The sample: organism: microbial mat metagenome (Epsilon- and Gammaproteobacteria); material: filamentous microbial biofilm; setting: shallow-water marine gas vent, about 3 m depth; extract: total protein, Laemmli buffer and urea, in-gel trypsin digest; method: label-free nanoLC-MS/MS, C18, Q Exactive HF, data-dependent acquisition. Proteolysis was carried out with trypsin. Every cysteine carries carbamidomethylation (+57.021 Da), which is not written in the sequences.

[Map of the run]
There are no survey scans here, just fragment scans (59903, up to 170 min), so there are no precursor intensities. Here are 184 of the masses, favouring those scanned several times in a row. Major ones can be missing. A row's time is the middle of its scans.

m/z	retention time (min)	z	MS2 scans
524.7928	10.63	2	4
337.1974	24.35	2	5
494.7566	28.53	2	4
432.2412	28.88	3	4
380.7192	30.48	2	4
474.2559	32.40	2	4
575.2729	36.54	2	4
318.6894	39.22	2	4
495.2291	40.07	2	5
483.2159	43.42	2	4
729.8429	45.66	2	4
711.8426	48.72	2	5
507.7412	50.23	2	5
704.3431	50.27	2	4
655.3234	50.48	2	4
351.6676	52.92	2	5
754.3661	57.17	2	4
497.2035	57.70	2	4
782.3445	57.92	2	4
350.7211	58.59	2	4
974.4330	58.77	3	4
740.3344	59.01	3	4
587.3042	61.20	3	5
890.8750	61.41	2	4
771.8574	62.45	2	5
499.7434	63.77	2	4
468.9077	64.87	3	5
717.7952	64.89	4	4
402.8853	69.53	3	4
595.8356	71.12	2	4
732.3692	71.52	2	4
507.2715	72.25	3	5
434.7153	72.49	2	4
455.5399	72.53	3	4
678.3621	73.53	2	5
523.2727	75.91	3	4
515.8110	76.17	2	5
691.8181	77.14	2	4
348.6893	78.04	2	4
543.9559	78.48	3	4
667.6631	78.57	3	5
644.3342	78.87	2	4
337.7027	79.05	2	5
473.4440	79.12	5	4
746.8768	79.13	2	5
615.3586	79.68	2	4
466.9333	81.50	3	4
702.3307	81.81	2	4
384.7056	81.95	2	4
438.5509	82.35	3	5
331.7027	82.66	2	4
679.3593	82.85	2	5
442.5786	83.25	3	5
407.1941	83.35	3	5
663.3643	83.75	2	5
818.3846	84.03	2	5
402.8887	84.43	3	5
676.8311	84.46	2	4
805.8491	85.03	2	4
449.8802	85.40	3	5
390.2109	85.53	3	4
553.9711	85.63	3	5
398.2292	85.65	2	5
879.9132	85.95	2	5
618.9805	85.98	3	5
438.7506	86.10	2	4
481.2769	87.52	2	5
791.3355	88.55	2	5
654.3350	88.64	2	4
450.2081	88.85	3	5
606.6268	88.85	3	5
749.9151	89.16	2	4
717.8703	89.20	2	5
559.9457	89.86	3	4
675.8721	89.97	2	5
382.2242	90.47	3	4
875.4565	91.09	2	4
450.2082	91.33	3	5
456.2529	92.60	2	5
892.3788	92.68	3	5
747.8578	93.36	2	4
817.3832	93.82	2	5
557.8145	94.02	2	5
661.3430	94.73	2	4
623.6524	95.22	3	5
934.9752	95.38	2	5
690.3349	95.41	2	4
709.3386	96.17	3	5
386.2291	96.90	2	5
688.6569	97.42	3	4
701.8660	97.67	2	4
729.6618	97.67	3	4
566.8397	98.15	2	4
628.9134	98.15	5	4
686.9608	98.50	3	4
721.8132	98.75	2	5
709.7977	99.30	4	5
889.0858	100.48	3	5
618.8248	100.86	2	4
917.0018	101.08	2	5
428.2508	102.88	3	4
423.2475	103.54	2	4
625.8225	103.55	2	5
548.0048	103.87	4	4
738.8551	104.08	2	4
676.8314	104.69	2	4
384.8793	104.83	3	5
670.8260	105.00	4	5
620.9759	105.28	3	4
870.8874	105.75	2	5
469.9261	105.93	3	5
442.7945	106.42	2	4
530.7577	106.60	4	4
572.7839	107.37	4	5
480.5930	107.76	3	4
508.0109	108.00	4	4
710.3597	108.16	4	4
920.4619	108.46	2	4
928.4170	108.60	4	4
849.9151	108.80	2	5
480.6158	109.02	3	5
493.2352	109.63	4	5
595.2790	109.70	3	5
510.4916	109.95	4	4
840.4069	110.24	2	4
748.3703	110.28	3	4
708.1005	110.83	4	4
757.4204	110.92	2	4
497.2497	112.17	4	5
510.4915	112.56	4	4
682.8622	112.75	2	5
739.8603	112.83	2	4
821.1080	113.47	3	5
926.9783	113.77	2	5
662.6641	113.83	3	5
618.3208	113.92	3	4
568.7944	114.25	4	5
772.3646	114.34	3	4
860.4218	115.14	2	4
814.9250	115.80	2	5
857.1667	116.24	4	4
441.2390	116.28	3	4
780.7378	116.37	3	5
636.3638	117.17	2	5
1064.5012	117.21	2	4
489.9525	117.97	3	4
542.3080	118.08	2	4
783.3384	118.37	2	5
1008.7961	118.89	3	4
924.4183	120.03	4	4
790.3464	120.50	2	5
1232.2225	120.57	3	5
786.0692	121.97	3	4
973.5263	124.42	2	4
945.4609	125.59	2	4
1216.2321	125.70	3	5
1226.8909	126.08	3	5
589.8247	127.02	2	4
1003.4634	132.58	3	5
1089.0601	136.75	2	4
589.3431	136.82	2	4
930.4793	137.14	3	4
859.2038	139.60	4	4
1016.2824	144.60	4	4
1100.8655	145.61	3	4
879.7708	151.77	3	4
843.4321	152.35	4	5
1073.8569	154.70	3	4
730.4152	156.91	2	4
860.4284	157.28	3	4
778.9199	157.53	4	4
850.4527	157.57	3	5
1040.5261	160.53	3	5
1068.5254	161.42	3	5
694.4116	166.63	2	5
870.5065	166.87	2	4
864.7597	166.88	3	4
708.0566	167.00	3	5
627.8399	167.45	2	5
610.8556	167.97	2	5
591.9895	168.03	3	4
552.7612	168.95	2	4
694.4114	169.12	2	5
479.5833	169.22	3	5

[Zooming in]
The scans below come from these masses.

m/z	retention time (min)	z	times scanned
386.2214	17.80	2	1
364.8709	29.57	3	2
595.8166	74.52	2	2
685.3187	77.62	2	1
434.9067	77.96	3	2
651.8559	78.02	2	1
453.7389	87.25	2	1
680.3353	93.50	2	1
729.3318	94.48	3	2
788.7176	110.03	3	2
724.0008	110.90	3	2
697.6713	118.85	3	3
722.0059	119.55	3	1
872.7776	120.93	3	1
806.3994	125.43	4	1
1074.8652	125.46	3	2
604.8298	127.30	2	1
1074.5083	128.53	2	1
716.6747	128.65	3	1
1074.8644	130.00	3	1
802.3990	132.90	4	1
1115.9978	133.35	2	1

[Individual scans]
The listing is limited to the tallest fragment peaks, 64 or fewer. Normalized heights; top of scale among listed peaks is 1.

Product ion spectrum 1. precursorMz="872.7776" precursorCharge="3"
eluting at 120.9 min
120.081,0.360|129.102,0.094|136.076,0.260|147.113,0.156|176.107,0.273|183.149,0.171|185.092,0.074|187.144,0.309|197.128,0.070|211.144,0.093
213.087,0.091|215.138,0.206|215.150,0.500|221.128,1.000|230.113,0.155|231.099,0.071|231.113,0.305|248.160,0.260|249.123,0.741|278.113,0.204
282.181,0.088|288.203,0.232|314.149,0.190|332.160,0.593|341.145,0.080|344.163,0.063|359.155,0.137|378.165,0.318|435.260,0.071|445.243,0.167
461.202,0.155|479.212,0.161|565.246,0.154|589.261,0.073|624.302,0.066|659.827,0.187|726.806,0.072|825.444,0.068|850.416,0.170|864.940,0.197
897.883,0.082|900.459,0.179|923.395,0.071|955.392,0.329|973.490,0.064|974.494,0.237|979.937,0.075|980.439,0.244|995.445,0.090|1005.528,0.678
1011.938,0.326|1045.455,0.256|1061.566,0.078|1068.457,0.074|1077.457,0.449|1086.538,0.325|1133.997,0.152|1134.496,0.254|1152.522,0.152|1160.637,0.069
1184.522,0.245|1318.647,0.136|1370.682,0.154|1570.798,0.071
Explained peaks: none made
Putative IDs: no peptide assigned

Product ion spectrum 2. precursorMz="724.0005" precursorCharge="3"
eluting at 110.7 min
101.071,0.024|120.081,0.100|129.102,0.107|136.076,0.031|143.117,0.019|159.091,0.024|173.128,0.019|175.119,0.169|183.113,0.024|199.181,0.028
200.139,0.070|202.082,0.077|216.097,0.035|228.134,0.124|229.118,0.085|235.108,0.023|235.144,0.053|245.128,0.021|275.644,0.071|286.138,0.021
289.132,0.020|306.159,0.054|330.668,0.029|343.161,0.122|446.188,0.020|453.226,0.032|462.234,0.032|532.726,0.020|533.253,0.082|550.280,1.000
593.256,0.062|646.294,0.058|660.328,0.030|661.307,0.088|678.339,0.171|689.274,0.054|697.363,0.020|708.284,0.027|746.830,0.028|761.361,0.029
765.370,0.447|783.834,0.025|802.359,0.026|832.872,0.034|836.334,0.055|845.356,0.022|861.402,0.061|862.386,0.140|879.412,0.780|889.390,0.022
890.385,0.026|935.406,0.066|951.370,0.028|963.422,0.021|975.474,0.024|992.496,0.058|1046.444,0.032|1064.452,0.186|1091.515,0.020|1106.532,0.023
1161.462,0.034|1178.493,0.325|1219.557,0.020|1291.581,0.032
Explained peaks:
175.12,y1
306.16,y2
453.23,y3
550.28,y4
275.64,y4^2
678.34,y5
765.37,y6
879.41,y7
992.50,y8
1106.53,y9
228.13,b3
343.16,b4
935.41,b9
1064.45,b10
532.73,b10^2
1178.49,b11
1291.58,b12
646.29,b12^2
746.83,b14^2
289.13,y2-NH3
533.25,y4-NH3
661.31,y5-NH3
861.40,y7-H2O
862.39,y7-NH3
975.47,y8-NH3
963.42,y16-NH3^2
1046.44,b10-H2O
1161.46,b11-NH3
200.14,a3
202.08,internal NS
216.10,internal SQ
229.12,internal LD
235.11,internal FS
245.13,internal PF
286.14,internal GLD
446.19,internal SKDD
101.07,immonium Q
120.08,immonium F
Putative IDs:
  GGLDFSKDDENINSQPFMR: very strong, 99%

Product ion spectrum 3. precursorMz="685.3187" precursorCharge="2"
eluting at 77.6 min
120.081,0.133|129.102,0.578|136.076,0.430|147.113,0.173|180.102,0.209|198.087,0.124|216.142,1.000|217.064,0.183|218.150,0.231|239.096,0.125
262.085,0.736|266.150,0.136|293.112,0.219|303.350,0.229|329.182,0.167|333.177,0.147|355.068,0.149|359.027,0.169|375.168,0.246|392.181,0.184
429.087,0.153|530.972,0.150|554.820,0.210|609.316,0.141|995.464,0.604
Explained peaks:
147.11,y1
218.15,y2
333.18,y3
609.32,y5
995.46,y8
262.09,b2
375.17,b3
129.10,y1-H2O
198.09,b2-CH4SO
392.18,internal YLD
136.08,immonium Y
Putative IDs:
  M(ox)NIEQEYLDAK: very strong, 99%

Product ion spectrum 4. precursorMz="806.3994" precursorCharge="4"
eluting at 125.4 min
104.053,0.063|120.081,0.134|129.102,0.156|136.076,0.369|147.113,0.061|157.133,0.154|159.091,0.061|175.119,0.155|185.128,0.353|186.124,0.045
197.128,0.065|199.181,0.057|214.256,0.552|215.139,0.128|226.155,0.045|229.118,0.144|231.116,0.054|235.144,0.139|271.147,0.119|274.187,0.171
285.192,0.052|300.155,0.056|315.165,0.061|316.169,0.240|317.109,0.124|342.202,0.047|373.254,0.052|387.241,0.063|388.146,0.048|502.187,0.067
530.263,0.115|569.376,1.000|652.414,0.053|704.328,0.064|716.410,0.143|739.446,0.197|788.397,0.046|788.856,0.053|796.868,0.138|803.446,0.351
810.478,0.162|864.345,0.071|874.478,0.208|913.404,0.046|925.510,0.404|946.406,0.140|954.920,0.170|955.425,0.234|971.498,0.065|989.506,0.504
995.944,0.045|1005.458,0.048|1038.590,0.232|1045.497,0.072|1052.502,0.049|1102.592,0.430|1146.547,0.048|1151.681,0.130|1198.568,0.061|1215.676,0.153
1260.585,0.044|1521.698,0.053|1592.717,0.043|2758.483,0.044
Explained peaks: none made
Putative IDs: unknown

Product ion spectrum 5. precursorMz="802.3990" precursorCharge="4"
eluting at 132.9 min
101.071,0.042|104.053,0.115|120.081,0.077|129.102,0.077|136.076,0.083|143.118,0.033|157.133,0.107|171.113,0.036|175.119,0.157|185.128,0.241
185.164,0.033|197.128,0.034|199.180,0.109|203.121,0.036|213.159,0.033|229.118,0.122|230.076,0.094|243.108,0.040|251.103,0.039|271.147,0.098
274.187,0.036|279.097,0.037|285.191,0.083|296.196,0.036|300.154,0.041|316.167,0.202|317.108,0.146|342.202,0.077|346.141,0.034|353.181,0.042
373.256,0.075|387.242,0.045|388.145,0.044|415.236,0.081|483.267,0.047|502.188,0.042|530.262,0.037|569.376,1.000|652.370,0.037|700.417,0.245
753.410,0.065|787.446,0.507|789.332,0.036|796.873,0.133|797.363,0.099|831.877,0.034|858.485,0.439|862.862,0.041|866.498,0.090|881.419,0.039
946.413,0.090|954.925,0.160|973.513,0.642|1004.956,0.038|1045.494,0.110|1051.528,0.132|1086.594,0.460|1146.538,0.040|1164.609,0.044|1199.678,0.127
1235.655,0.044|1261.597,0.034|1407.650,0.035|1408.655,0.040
Explained peaks: none made
Putative IDs: unknown

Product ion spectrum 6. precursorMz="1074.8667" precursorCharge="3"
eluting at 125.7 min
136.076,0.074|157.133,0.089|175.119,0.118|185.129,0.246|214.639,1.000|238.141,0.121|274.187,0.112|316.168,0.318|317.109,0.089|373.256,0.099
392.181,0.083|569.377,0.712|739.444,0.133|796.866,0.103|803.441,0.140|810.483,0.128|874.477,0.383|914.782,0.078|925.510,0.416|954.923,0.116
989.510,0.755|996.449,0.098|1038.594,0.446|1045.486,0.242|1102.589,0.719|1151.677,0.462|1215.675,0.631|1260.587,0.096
Explained peaks: none made
Putative IDs: no confident match

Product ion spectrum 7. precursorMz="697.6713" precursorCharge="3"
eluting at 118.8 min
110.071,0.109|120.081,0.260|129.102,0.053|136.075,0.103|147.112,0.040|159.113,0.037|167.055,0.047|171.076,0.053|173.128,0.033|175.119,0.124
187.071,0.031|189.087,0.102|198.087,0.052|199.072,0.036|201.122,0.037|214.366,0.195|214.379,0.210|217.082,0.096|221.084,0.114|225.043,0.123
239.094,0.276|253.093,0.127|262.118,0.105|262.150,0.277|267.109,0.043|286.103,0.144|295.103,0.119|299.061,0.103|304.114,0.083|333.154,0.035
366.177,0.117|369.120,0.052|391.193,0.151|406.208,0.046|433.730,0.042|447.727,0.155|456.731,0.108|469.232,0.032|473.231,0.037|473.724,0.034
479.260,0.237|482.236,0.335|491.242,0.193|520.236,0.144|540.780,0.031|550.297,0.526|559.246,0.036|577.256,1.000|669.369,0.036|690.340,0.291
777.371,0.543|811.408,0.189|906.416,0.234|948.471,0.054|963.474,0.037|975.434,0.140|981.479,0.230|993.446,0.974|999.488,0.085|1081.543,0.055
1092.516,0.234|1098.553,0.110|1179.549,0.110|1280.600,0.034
Explained peaks:
175.12,y1
262.15,y2
391.19,y3
520.24,y4
577.26,y5
690.34,y6
777.37,y7
906.42,y8
993.45,y9
1092.52,y10
1179.55,y11
1280.60,y12
253.09,b2
366.18,b3
479.26,b4
550.30,b5
811.41,b7
406.21,b7^2
456.73,b8^2
999.49,b9
1098.55,b10
559.25,y5-H2O
975.43,y9-H2O
447.73,b8-H2O^2
981.48,b9-H2O
491.24,b9-H2O^2
540.78,b10-H2O^2
171.08,internal TS-H2O
173.13,internal SL-CO
187.07,internal GE
189.09,internal TS
199.07,internal SE-H2O
201.12,internal SL
217.08,internal SE
262.12,internal FN
286.10,internal SES-H2O
304.11,internal SES
333.15,internal AFN
110.07,immonium H
120.08,immonium F
Putative IDs:
  HDLIAFNTSVSESLGEESR: very strong, 99%

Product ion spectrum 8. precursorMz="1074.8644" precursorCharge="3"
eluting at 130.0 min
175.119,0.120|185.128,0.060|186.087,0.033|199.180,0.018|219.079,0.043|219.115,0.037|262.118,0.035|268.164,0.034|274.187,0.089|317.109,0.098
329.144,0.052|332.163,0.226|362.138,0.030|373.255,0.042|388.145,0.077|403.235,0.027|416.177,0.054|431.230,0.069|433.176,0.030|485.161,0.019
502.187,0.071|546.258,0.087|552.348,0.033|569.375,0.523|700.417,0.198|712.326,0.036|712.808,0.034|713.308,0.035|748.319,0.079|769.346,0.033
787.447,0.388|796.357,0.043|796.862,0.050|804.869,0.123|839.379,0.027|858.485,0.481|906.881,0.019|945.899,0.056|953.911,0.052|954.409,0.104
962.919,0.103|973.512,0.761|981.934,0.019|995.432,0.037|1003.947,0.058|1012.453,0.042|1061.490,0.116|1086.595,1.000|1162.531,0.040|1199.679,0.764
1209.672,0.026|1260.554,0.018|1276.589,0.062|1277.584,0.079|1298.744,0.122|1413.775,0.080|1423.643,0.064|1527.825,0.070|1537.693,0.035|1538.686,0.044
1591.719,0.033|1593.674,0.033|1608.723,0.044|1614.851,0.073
Explained peaks:
175.12,y1
274.19,y2
373.26,y3
569.38,y5
700.42,y6
787.45,y7
858.49,y8
973.51,y9
1086.60,y10
1199.68,y11
1298.74,y12
1413.78,y13
1527.83,y14
1614.85,y15
185.13,b2
332.16,b3
431.23,b4
546.26,b5
748.32,b7
1162.53,b11
1276.59,b12
1423.64,b13
712.33,b13^2
1537.69,b14
769.35,b14^2
1608.72,b15
804.87,b15^2
962.92,b18^2
1012.45,b19^2
552.35,y5-NH3
268.16,b3-CH4SO
796.36,b15-NH3^2
839.38,b16-H2O^2
953.91,b18-H2O^2
954.41,b18-NH3^2
1003.95,b19-NH3^2
403.24,a4
186.09,internal GQ
219.08,internal AM(ox)
262.12,internal NF
317.11,internal SND
329.14,internal NDV
362.14,internal M(ox)VD
388.15,internal ASND
416.18,internal SNDV
433.18,internal AM(ox)VD
796.86,b15-NH3^2 13C
1277.58,b12 13C
1538.69,b14 13C
Putative IDs:
  LAM(ox)VDSDK(me)GQSNFNASNDVIIDASMPVVVR: weak, 40%
  LAM(ox)VDSD(me)KGQSNFNASNDVIIDASMPVVVR: very weak, 20%
The fragments leave the site open.

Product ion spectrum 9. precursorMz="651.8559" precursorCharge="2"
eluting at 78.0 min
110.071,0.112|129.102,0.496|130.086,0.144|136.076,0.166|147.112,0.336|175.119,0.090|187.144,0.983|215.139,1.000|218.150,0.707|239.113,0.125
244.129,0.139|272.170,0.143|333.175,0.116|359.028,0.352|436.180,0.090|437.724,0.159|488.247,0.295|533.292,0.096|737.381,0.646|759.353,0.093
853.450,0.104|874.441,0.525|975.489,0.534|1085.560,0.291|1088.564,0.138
Explained peaks:
147.11,y1
218.15,y2
333.18,y3
533.29,y5
737.38,y7
874.44,y8
437.72,y8^2
975.49,y9
488.25,y9^2
1088.56,y10
215.14,b2
1085.56,b10
129.10,y1-H2O
130.09,y1-NH3
853.45,b8-H2O
187.14,a2
239.11,internal TH
110.07,immonium H
Putative IDs:
  TLITHGFTVDAK: very strong, 99%

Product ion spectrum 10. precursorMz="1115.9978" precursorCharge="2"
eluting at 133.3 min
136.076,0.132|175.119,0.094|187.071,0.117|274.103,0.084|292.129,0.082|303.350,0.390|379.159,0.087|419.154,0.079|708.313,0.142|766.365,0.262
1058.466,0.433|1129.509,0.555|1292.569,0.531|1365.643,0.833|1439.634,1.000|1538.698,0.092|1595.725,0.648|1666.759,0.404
Explained peaks:
175.12,y1
766.37,y7
1058.47,y9
1129.51,y10
1292.57,y11
1439.63,y12
1538.70,y13
1595.73,y14
1666.76,y15
187.07,b2
274.10,b3
419.15,b4-H2O
292.13,internal YQ
379.16,internal SYQ
136.08,immonium Y
Putative IDs:
  GESYQAGVFYAYEGCGLGFR: very strong, 99%

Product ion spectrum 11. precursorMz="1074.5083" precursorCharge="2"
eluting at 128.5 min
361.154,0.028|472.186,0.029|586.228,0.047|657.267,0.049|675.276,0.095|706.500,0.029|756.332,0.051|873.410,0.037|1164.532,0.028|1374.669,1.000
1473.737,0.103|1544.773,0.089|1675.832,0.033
Explained peaks:
873.41,y7
1164.53,y9
1374.67,y11
1473.74,y12
1544.77,y13
675.28,b7
586.23,b6-H2O
657.27,b7-H2O
756.33,b8-H2O
361.15,internal GTMA
Putative IDs:
  DAQGTMAVPIYQSTAYEFR: strong, 90%

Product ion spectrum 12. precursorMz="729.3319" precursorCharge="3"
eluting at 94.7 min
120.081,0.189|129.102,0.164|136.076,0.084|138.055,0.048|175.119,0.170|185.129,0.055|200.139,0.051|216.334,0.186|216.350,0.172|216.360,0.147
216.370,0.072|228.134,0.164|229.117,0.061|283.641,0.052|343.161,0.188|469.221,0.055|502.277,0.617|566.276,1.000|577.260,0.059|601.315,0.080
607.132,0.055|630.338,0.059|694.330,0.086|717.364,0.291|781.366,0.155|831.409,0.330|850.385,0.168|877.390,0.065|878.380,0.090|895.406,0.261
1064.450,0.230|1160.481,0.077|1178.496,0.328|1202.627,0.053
Against scan 2, this peptide measures about 15.99 Da heavier. Shared peaks include that scan's b3, b4, b10, b11 and y1. Moved by the same mass, divided by the ion's charge: that scan's y3 to 469.22, y4 to 566.28, y4^2 to 283.64, y5 to 694.33, y6 to 781.37.
Explained peaks:
175.12,y1
469.22,y3
566.28,y4
283.64,y4^2
694.33,y5
781.37,y6
895.41,y7
228.13,b3
343.16,b4
577.26,b6
1064.45,b10
1178.50,b11
502.28,y4-CH4SO
630.34,y5-CH4SO
717.36,y6-CH4SO
831.41,y7-CH4SO
877.39,y7-H2O
878.38,y7-NH3
1160.48,b11-H2O
850.39,b16-H2O^2
200.14,a3
229.12,internal LD
120.08,immonium F
Putative IDs:
  GGLDFSKDDENINSQPFM(ox)R: very strong, 99%

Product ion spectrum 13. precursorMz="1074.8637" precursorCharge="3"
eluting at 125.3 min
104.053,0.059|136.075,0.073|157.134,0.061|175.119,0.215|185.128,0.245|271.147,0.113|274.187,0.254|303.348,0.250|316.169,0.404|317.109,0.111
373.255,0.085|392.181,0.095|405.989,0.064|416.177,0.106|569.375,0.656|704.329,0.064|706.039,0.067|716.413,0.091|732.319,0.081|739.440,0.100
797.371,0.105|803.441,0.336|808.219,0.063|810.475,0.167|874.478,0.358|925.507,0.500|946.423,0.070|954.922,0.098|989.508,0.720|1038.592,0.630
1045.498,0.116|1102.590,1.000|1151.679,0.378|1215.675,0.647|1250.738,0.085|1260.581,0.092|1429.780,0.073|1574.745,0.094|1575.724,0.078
Explained peaks:
175.12,y1
274.19,y2
373.26,y3
569.38,y5
716.41,y6
803.44,y7
874.48,y8
989.51,y9
1102.59,y10
1215.68,y11
1429.78,y13
185.13,b2
316.17,b3
1260.58,b12
704.33,b13^2
954.92,b18^2
739.44,y7-CH4SO
925.51,y9-CH4SO
1038.59,y10-CH4SO
1151.68,y11-CH4SO
1250.74,y12-CH4SO
157.13,a2
317.11,internal SND
416.18,internal SNDV
104.05,immonium M
Putative IDs:
  LAMVD(me)SDKGQSNFNASNDVIIDASM(ox)PVVVR: very weak, 25%
  LAMVDSD(me)KGQSNFNASNDVIIDASM(ox)PVVVR: very weak, 25%
  LAMVDSDKGQSNFNASND(me)VIIDASM(ox)PVVVR: very weak, 20%
  LAMVDSDK(me)GQSNFNASNDVIIDASM(ox)PVVVR: very weak, 15%
The fragments leave the site open.

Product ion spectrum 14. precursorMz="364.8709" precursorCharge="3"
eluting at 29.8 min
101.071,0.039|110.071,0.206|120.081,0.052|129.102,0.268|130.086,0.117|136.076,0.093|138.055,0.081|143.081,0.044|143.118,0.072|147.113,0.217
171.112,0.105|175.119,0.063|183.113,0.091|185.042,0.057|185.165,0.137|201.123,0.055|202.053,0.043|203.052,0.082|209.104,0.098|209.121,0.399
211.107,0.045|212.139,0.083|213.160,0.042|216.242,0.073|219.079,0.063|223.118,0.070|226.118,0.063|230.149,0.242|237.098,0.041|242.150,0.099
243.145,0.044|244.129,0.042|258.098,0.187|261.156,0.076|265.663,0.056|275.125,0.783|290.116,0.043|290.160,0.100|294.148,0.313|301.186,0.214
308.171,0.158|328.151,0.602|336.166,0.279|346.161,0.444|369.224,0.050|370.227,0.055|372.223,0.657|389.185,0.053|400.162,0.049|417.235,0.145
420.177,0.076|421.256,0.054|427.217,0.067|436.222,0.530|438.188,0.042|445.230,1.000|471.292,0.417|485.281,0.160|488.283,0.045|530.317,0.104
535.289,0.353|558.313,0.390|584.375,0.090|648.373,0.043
Explained peaks:
147.11,y1
294.15,y2
436.22,y4
535.29,y5
648.37,y6
275.13,b2
346.16,b3
445.23,b4
223.12,b4^2
558.31,b5
129.10,y1-H2O
130.09,y1-NH3
230.15,y2-CH4SO
301.19,y3-CH4SO
372.22,y4-CH4SO
471.29,y5-CH4SO
584.38,y6-CH4SO
328.15,b3-H2O
427.22,b4-H2O
417.24,a4
530.32,a5
143.08,internal AA
143.12,internal AV-CO
171.11,internal AV
185.17,internal VI-CO
209.10,internal HA
213.16,internal VI
219.08,internal AM(ox)
242.15,internal VAA
290.12,internal AAM(ox)
308.17,internal HAV
389.19,internal VAAM(ox)
421.26,internal HAVI
110.07,immonium H
Putative IDs:
  HHAVIVAAM(ox)K: very strong, 99%

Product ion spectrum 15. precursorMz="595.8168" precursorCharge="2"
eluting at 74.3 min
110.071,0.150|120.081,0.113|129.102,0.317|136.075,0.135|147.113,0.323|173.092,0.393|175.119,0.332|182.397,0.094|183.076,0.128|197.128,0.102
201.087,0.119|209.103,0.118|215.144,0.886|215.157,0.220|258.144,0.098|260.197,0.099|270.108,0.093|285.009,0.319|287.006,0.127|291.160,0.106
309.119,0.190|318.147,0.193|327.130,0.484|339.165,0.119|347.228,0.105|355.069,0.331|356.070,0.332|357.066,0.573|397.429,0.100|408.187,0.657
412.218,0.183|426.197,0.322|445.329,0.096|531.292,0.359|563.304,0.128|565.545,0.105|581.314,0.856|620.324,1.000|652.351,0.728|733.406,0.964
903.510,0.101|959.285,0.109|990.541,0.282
Explained peaks: none made
Putative IDs: no reliable match

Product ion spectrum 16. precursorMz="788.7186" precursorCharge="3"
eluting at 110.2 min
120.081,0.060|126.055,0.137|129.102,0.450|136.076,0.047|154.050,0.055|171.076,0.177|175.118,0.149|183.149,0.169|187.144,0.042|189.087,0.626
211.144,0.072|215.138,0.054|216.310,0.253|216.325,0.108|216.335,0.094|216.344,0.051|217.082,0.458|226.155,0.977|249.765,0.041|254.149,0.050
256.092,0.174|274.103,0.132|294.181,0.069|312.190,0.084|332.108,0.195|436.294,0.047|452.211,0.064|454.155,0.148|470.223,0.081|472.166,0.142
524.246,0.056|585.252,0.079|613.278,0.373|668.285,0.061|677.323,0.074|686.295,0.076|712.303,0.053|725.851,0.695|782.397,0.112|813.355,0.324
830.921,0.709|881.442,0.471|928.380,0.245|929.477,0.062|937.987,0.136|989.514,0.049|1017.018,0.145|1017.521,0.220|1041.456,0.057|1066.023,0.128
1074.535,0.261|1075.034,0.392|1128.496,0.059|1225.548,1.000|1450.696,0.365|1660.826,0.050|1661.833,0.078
Explained peaks: none made
Putative IDs: unassigned

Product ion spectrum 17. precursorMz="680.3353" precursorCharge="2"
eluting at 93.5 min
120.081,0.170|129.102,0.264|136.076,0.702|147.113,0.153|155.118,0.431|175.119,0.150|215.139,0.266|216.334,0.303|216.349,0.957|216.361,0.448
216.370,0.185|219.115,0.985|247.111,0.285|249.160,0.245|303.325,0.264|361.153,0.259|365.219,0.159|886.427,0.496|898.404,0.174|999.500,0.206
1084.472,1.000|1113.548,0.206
Explained peaks:
147.11,y1
365.22,y3
886.43,y7
999.50,y8
1113.55,y9
247.11,b2
361.15,b3
129.10,y1-H2O
219.12,a2
215.14,internal IT
120.08,immonium F
136.08,immonium Y
Putative IDs:
  M(ox)VNITEQYFAK: strong, 90%

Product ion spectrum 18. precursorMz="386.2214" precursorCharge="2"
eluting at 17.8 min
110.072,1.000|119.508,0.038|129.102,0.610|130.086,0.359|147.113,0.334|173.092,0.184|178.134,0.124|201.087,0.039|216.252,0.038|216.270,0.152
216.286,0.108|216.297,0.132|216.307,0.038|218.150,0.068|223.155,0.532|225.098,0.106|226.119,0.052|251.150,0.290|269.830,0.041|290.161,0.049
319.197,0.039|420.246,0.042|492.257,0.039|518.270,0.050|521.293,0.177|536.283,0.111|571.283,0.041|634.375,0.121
Explained peaks:
147.11,y1
218.15,y2
319.20,y3
420.25,y4
521.29,y5
634.38,y6
251.15,b2
129.10,y1-H2O
130.09,y1-NH3
536.28,b5-H2O
223.16,a2
173.09,internal TA
110.07,immonium H
Putative IDs:
  HLTTTAK: weak, 50%
  HITTTAK: weak, 50%
I/L variants: identical fragment masses.

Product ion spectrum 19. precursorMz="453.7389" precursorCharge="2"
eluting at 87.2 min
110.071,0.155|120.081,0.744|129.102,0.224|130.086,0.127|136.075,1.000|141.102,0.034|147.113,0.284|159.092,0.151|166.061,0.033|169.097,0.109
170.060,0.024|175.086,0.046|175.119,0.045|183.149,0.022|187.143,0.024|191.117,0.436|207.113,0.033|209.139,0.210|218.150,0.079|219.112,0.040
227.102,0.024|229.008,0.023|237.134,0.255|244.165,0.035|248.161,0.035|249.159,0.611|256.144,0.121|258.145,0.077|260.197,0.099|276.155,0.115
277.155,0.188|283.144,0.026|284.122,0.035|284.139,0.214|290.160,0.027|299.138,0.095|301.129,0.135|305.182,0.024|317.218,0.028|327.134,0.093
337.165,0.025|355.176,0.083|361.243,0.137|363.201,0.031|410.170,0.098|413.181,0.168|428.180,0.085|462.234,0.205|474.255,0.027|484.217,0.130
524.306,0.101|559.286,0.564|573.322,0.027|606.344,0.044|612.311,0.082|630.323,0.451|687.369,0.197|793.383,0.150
Explained peaks:
147.11,y1
276.16,y2
462.23,y3
559.29,y4
630.32,y5
793.38,y6
277.16,b2
129.10,y1-H2O
130.09,y1-NH3
258.15,y2-H2O
612.31,y5-H2O
249.16,a2
141.10,internal AP-CO
169.10,internal AP
256.14,internal PW-CO
284.14,internal PW
355.18,internal APW
413.18,internal PWE
484.22,internal APWE
136.08,immonium Y
159.09,immonium W
Putative IDs:
  LYAPWEK: weak, 50%
  IYAPWEK: weak, 50%
I/L variants: identical fragment masses.

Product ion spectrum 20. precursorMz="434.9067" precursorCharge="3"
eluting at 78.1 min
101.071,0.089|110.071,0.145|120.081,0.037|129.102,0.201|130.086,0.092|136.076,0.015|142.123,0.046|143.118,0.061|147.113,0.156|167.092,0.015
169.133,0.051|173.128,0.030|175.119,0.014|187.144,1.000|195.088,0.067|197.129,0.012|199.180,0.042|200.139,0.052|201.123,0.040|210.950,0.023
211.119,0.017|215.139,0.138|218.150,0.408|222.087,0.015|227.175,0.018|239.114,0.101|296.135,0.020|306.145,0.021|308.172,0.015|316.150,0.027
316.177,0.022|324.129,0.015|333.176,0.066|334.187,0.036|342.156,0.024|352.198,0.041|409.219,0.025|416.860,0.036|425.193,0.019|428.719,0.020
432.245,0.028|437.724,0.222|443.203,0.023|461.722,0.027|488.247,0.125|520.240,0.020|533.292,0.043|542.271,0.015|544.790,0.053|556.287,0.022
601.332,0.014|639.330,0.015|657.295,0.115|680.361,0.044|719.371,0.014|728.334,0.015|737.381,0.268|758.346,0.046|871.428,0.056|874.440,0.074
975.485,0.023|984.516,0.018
The same neutral mass as scan 9, at another charge and at about the same time. Shared peaks include scan 9's y2, y3, y5, y7, y8, y8^2, y9 and y9^2.
Explained peaks:
147.11,y1
218.15,y2
333.18,y3
167.09,y3^2
432.25,y4
533.29,y5
680.36,y6
737.38,y7
874.44,y8
437.72,y8^2
975.49,y9
488.25,y9^2
544.79,y10^2
601.33,y11^2
215.14,b2
129.10,y1-H2O
130.09,y1-NH3
200.14,y2-H2O
201.12,y2-NH3
316.15,y3-NH3
719.37,y7-H2O
428.72,y8-H2O^2
197.13,b2-H2O
187.14,a2
195.09,internal HG
199.18,internal LI-CO
211.12,internal TH-CO
227.18,internal LI
239.11,internal TH
296.14,internal THG
306.15,internal GFT
334.19,internal ITH-H2O
342.16,internal HGF
352.20,internal ITH
409.22,internal ITHG
443.20,internal THGF
110.07,immonium H
120.08,immonium F
Putative IDs:
  TLITHGFTVDAK: very strong, 99%

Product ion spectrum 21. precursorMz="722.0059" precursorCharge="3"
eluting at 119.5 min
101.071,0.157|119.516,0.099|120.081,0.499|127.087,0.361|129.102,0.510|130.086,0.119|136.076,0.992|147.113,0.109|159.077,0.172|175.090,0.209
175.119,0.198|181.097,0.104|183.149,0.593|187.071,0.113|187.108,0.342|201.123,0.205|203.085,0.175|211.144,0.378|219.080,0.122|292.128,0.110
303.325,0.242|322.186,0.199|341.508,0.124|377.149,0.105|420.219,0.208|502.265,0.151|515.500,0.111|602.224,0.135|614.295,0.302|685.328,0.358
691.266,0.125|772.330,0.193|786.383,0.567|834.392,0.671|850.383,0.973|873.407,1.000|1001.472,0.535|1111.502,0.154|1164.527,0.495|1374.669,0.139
Against scan 11, the neutral mass is about 15.99 Da heavier. Recurring here: scan 11's y7, y9 and y11. Shifted by that mass: that scan's b7 to 691.27.
Explained peaks:
175.12,y1
322.19,y2
614.30,y4
685.33,y5
786.38,y6
873.41,y7
1001.47,y8
1164.53,y9
1374.67,y11
187.07,b2
691.27,b7
602.22,b6-H2O
772.33,b8-H2O
159.08,a2
183.15,internal PI-CO
211.14,internal PI
219.08,internal M(ox)A
292.13,internal YQ
377.15,internal GTM(ox)A
502.27,internal PIYQ
101.07,immonium Q
120.08,immonium F
136.08,immonium Y
Putative IDs:
  DAQGTM(ox)AVPIYQSTAYEFR: very strong, 99%

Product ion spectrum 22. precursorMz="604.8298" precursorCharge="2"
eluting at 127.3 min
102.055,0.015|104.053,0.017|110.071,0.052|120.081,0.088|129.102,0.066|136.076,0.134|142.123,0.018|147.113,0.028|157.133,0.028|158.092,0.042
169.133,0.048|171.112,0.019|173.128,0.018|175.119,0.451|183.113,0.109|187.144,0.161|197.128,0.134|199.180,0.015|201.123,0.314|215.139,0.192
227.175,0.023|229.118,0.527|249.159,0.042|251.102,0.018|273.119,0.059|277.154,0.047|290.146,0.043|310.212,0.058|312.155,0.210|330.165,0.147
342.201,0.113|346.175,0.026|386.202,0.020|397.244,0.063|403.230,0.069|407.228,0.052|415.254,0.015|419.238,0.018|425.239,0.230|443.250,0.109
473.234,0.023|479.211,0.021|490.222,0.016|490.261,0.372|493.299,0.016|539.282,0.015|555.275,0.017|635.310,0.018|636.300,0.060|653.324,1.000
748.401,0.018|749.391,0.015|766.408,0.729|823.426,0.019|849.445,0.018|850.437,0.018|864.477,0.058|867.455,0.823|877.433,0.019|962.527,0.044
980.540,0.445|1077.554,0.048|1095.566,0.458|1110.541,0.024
Explained peaks:
175.12,y1
290.15,y2
403.23,y3
490.26,y4
653.32,y5
766.41,y6
867.46,y7
980.54,y8
1095.57,y9
229.12,b2
342.20,b3
443.25,b4
158.09,y1-NH3
273.12,y2-NH3
386.20,y3-NH3
473.23,y4-NH3
635.31,y5-H2O
636.30,y5-NH3
748.40,y6-H2O
849.45,y7-H2O
850.44,y7-NH3
962.53,y8-H2O
1077.55,y9-H2O
539.28,y9-H2O^2
425.24,b4-H2O
201.12,a2
415.25,a4
187.14,internal LT-CO
197.13,internal LT-H2O
215.14,internal LT
249.16,internal LY-CO
251.10,internal YS
277.15,internal LY
312.16,internal DLT-H2O
330.17,internal DLT
479.21,internal YSLD
136.08,immonium Y
Putative IDs:
  IDLTLYSLDR: very strong, 99%

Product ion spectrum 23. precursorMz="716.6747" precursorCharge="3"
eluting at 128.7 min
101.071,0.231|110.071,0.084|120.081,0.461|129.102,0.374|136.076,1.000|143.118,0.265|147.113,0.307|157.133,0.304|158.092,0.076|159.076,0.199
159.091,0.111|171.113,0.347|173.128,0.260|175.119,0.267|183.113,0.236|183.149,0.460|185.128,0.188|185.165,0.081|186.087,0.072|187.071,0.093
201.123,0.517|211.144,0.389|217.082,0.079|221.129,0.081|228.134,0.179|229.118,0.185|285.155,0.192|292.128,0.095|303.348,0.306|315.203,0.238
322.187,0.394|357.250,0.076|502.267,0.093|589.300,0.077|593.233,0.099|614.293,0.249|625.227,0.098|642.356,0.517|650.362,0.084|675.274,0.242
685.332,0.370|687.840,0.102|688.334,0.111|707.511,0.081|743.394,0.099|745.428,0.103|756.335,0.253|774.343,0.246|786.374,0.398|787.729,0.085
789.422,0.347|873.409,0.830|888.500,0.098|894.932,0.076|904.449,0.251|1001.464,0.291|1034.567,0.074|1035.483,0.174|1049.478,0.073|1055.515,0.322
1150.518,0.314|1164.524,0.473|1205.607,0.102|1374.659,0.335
Same neutral mass as scan 11, at another charge and at about the same time. Recurring here: that scan's b7, y7, y9 and y11.
Explained peaks:
175.12,y1
322.19,y2
614.29,y4
685.33,y5
786.37,y6
873.41,y7
1001.46,y8
1164.52,y9
1374.66,y11
687.84,y11^2
187.07,b2
675.27,b7
774.34,b8
158.09,y1-NH3
756.34,b8-H2O
159.08,a2
143.12,internal AV-CO
171.11,internal AV
183.15,internal PI-CO
186.09,internal QG
211.14,internal PI
292.13,internal YQ
502.27,internal PIYQ
589.30,internal PIYQS
101.07,immonium Q
120.08,immonium F
136.08,immonium Y
Putative IDs:
  DAQGTMAVPIYQSTAYEFR: very strong, 99%

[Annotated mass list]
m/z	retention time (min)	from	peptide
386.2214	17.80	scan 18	HLTTTAK (I or L uncertain)
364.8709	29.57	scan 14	HHAVIVAAM(ox)K
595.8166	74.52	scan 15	unlabelled
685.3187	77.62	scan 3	M(ox)NIEQEYLDAK
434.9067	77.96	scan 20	TLITHGFTVDAK
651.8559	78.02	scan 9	TLITHGFTVDAK
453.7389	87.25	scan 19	LYAPWEK (I or L uncertain)
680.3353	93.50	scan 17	M(ox)VNITEQYFAK
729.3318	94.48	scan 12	GGLDFSKDDENINSQPFM(ox)R
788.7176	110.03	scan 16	unlabelled
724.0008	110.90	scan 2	GGLDFSKDDENINSQPFMR
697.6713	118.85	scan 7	HDLIAFNTSVSESLGEESR
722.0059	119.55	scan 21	DAQGTM(ox)AVPIYQSTAYEFR
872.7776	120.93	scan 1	unlabelled
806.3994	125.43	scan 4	unlabelled
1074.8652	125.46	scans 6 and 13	LAMVD(me)SDKGQSNFNASNDVIIDASM(ox)PVVVR (site uncertain)
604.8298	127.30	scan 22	IDLTLYSLDR
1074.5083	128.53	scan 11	DAQGTMAVPIYQSTAYEFR
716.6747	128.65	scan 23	DAQGTMAVPIYQSTAYEFR
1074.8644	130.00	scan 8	LAM(ox)VDSDK(me)GQSNFNASNDVIIDASMPVVVR (only a guess)
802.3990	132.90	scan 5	unlabelled
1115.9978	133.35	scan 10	GESYQAGVFYAYEGCGLGFR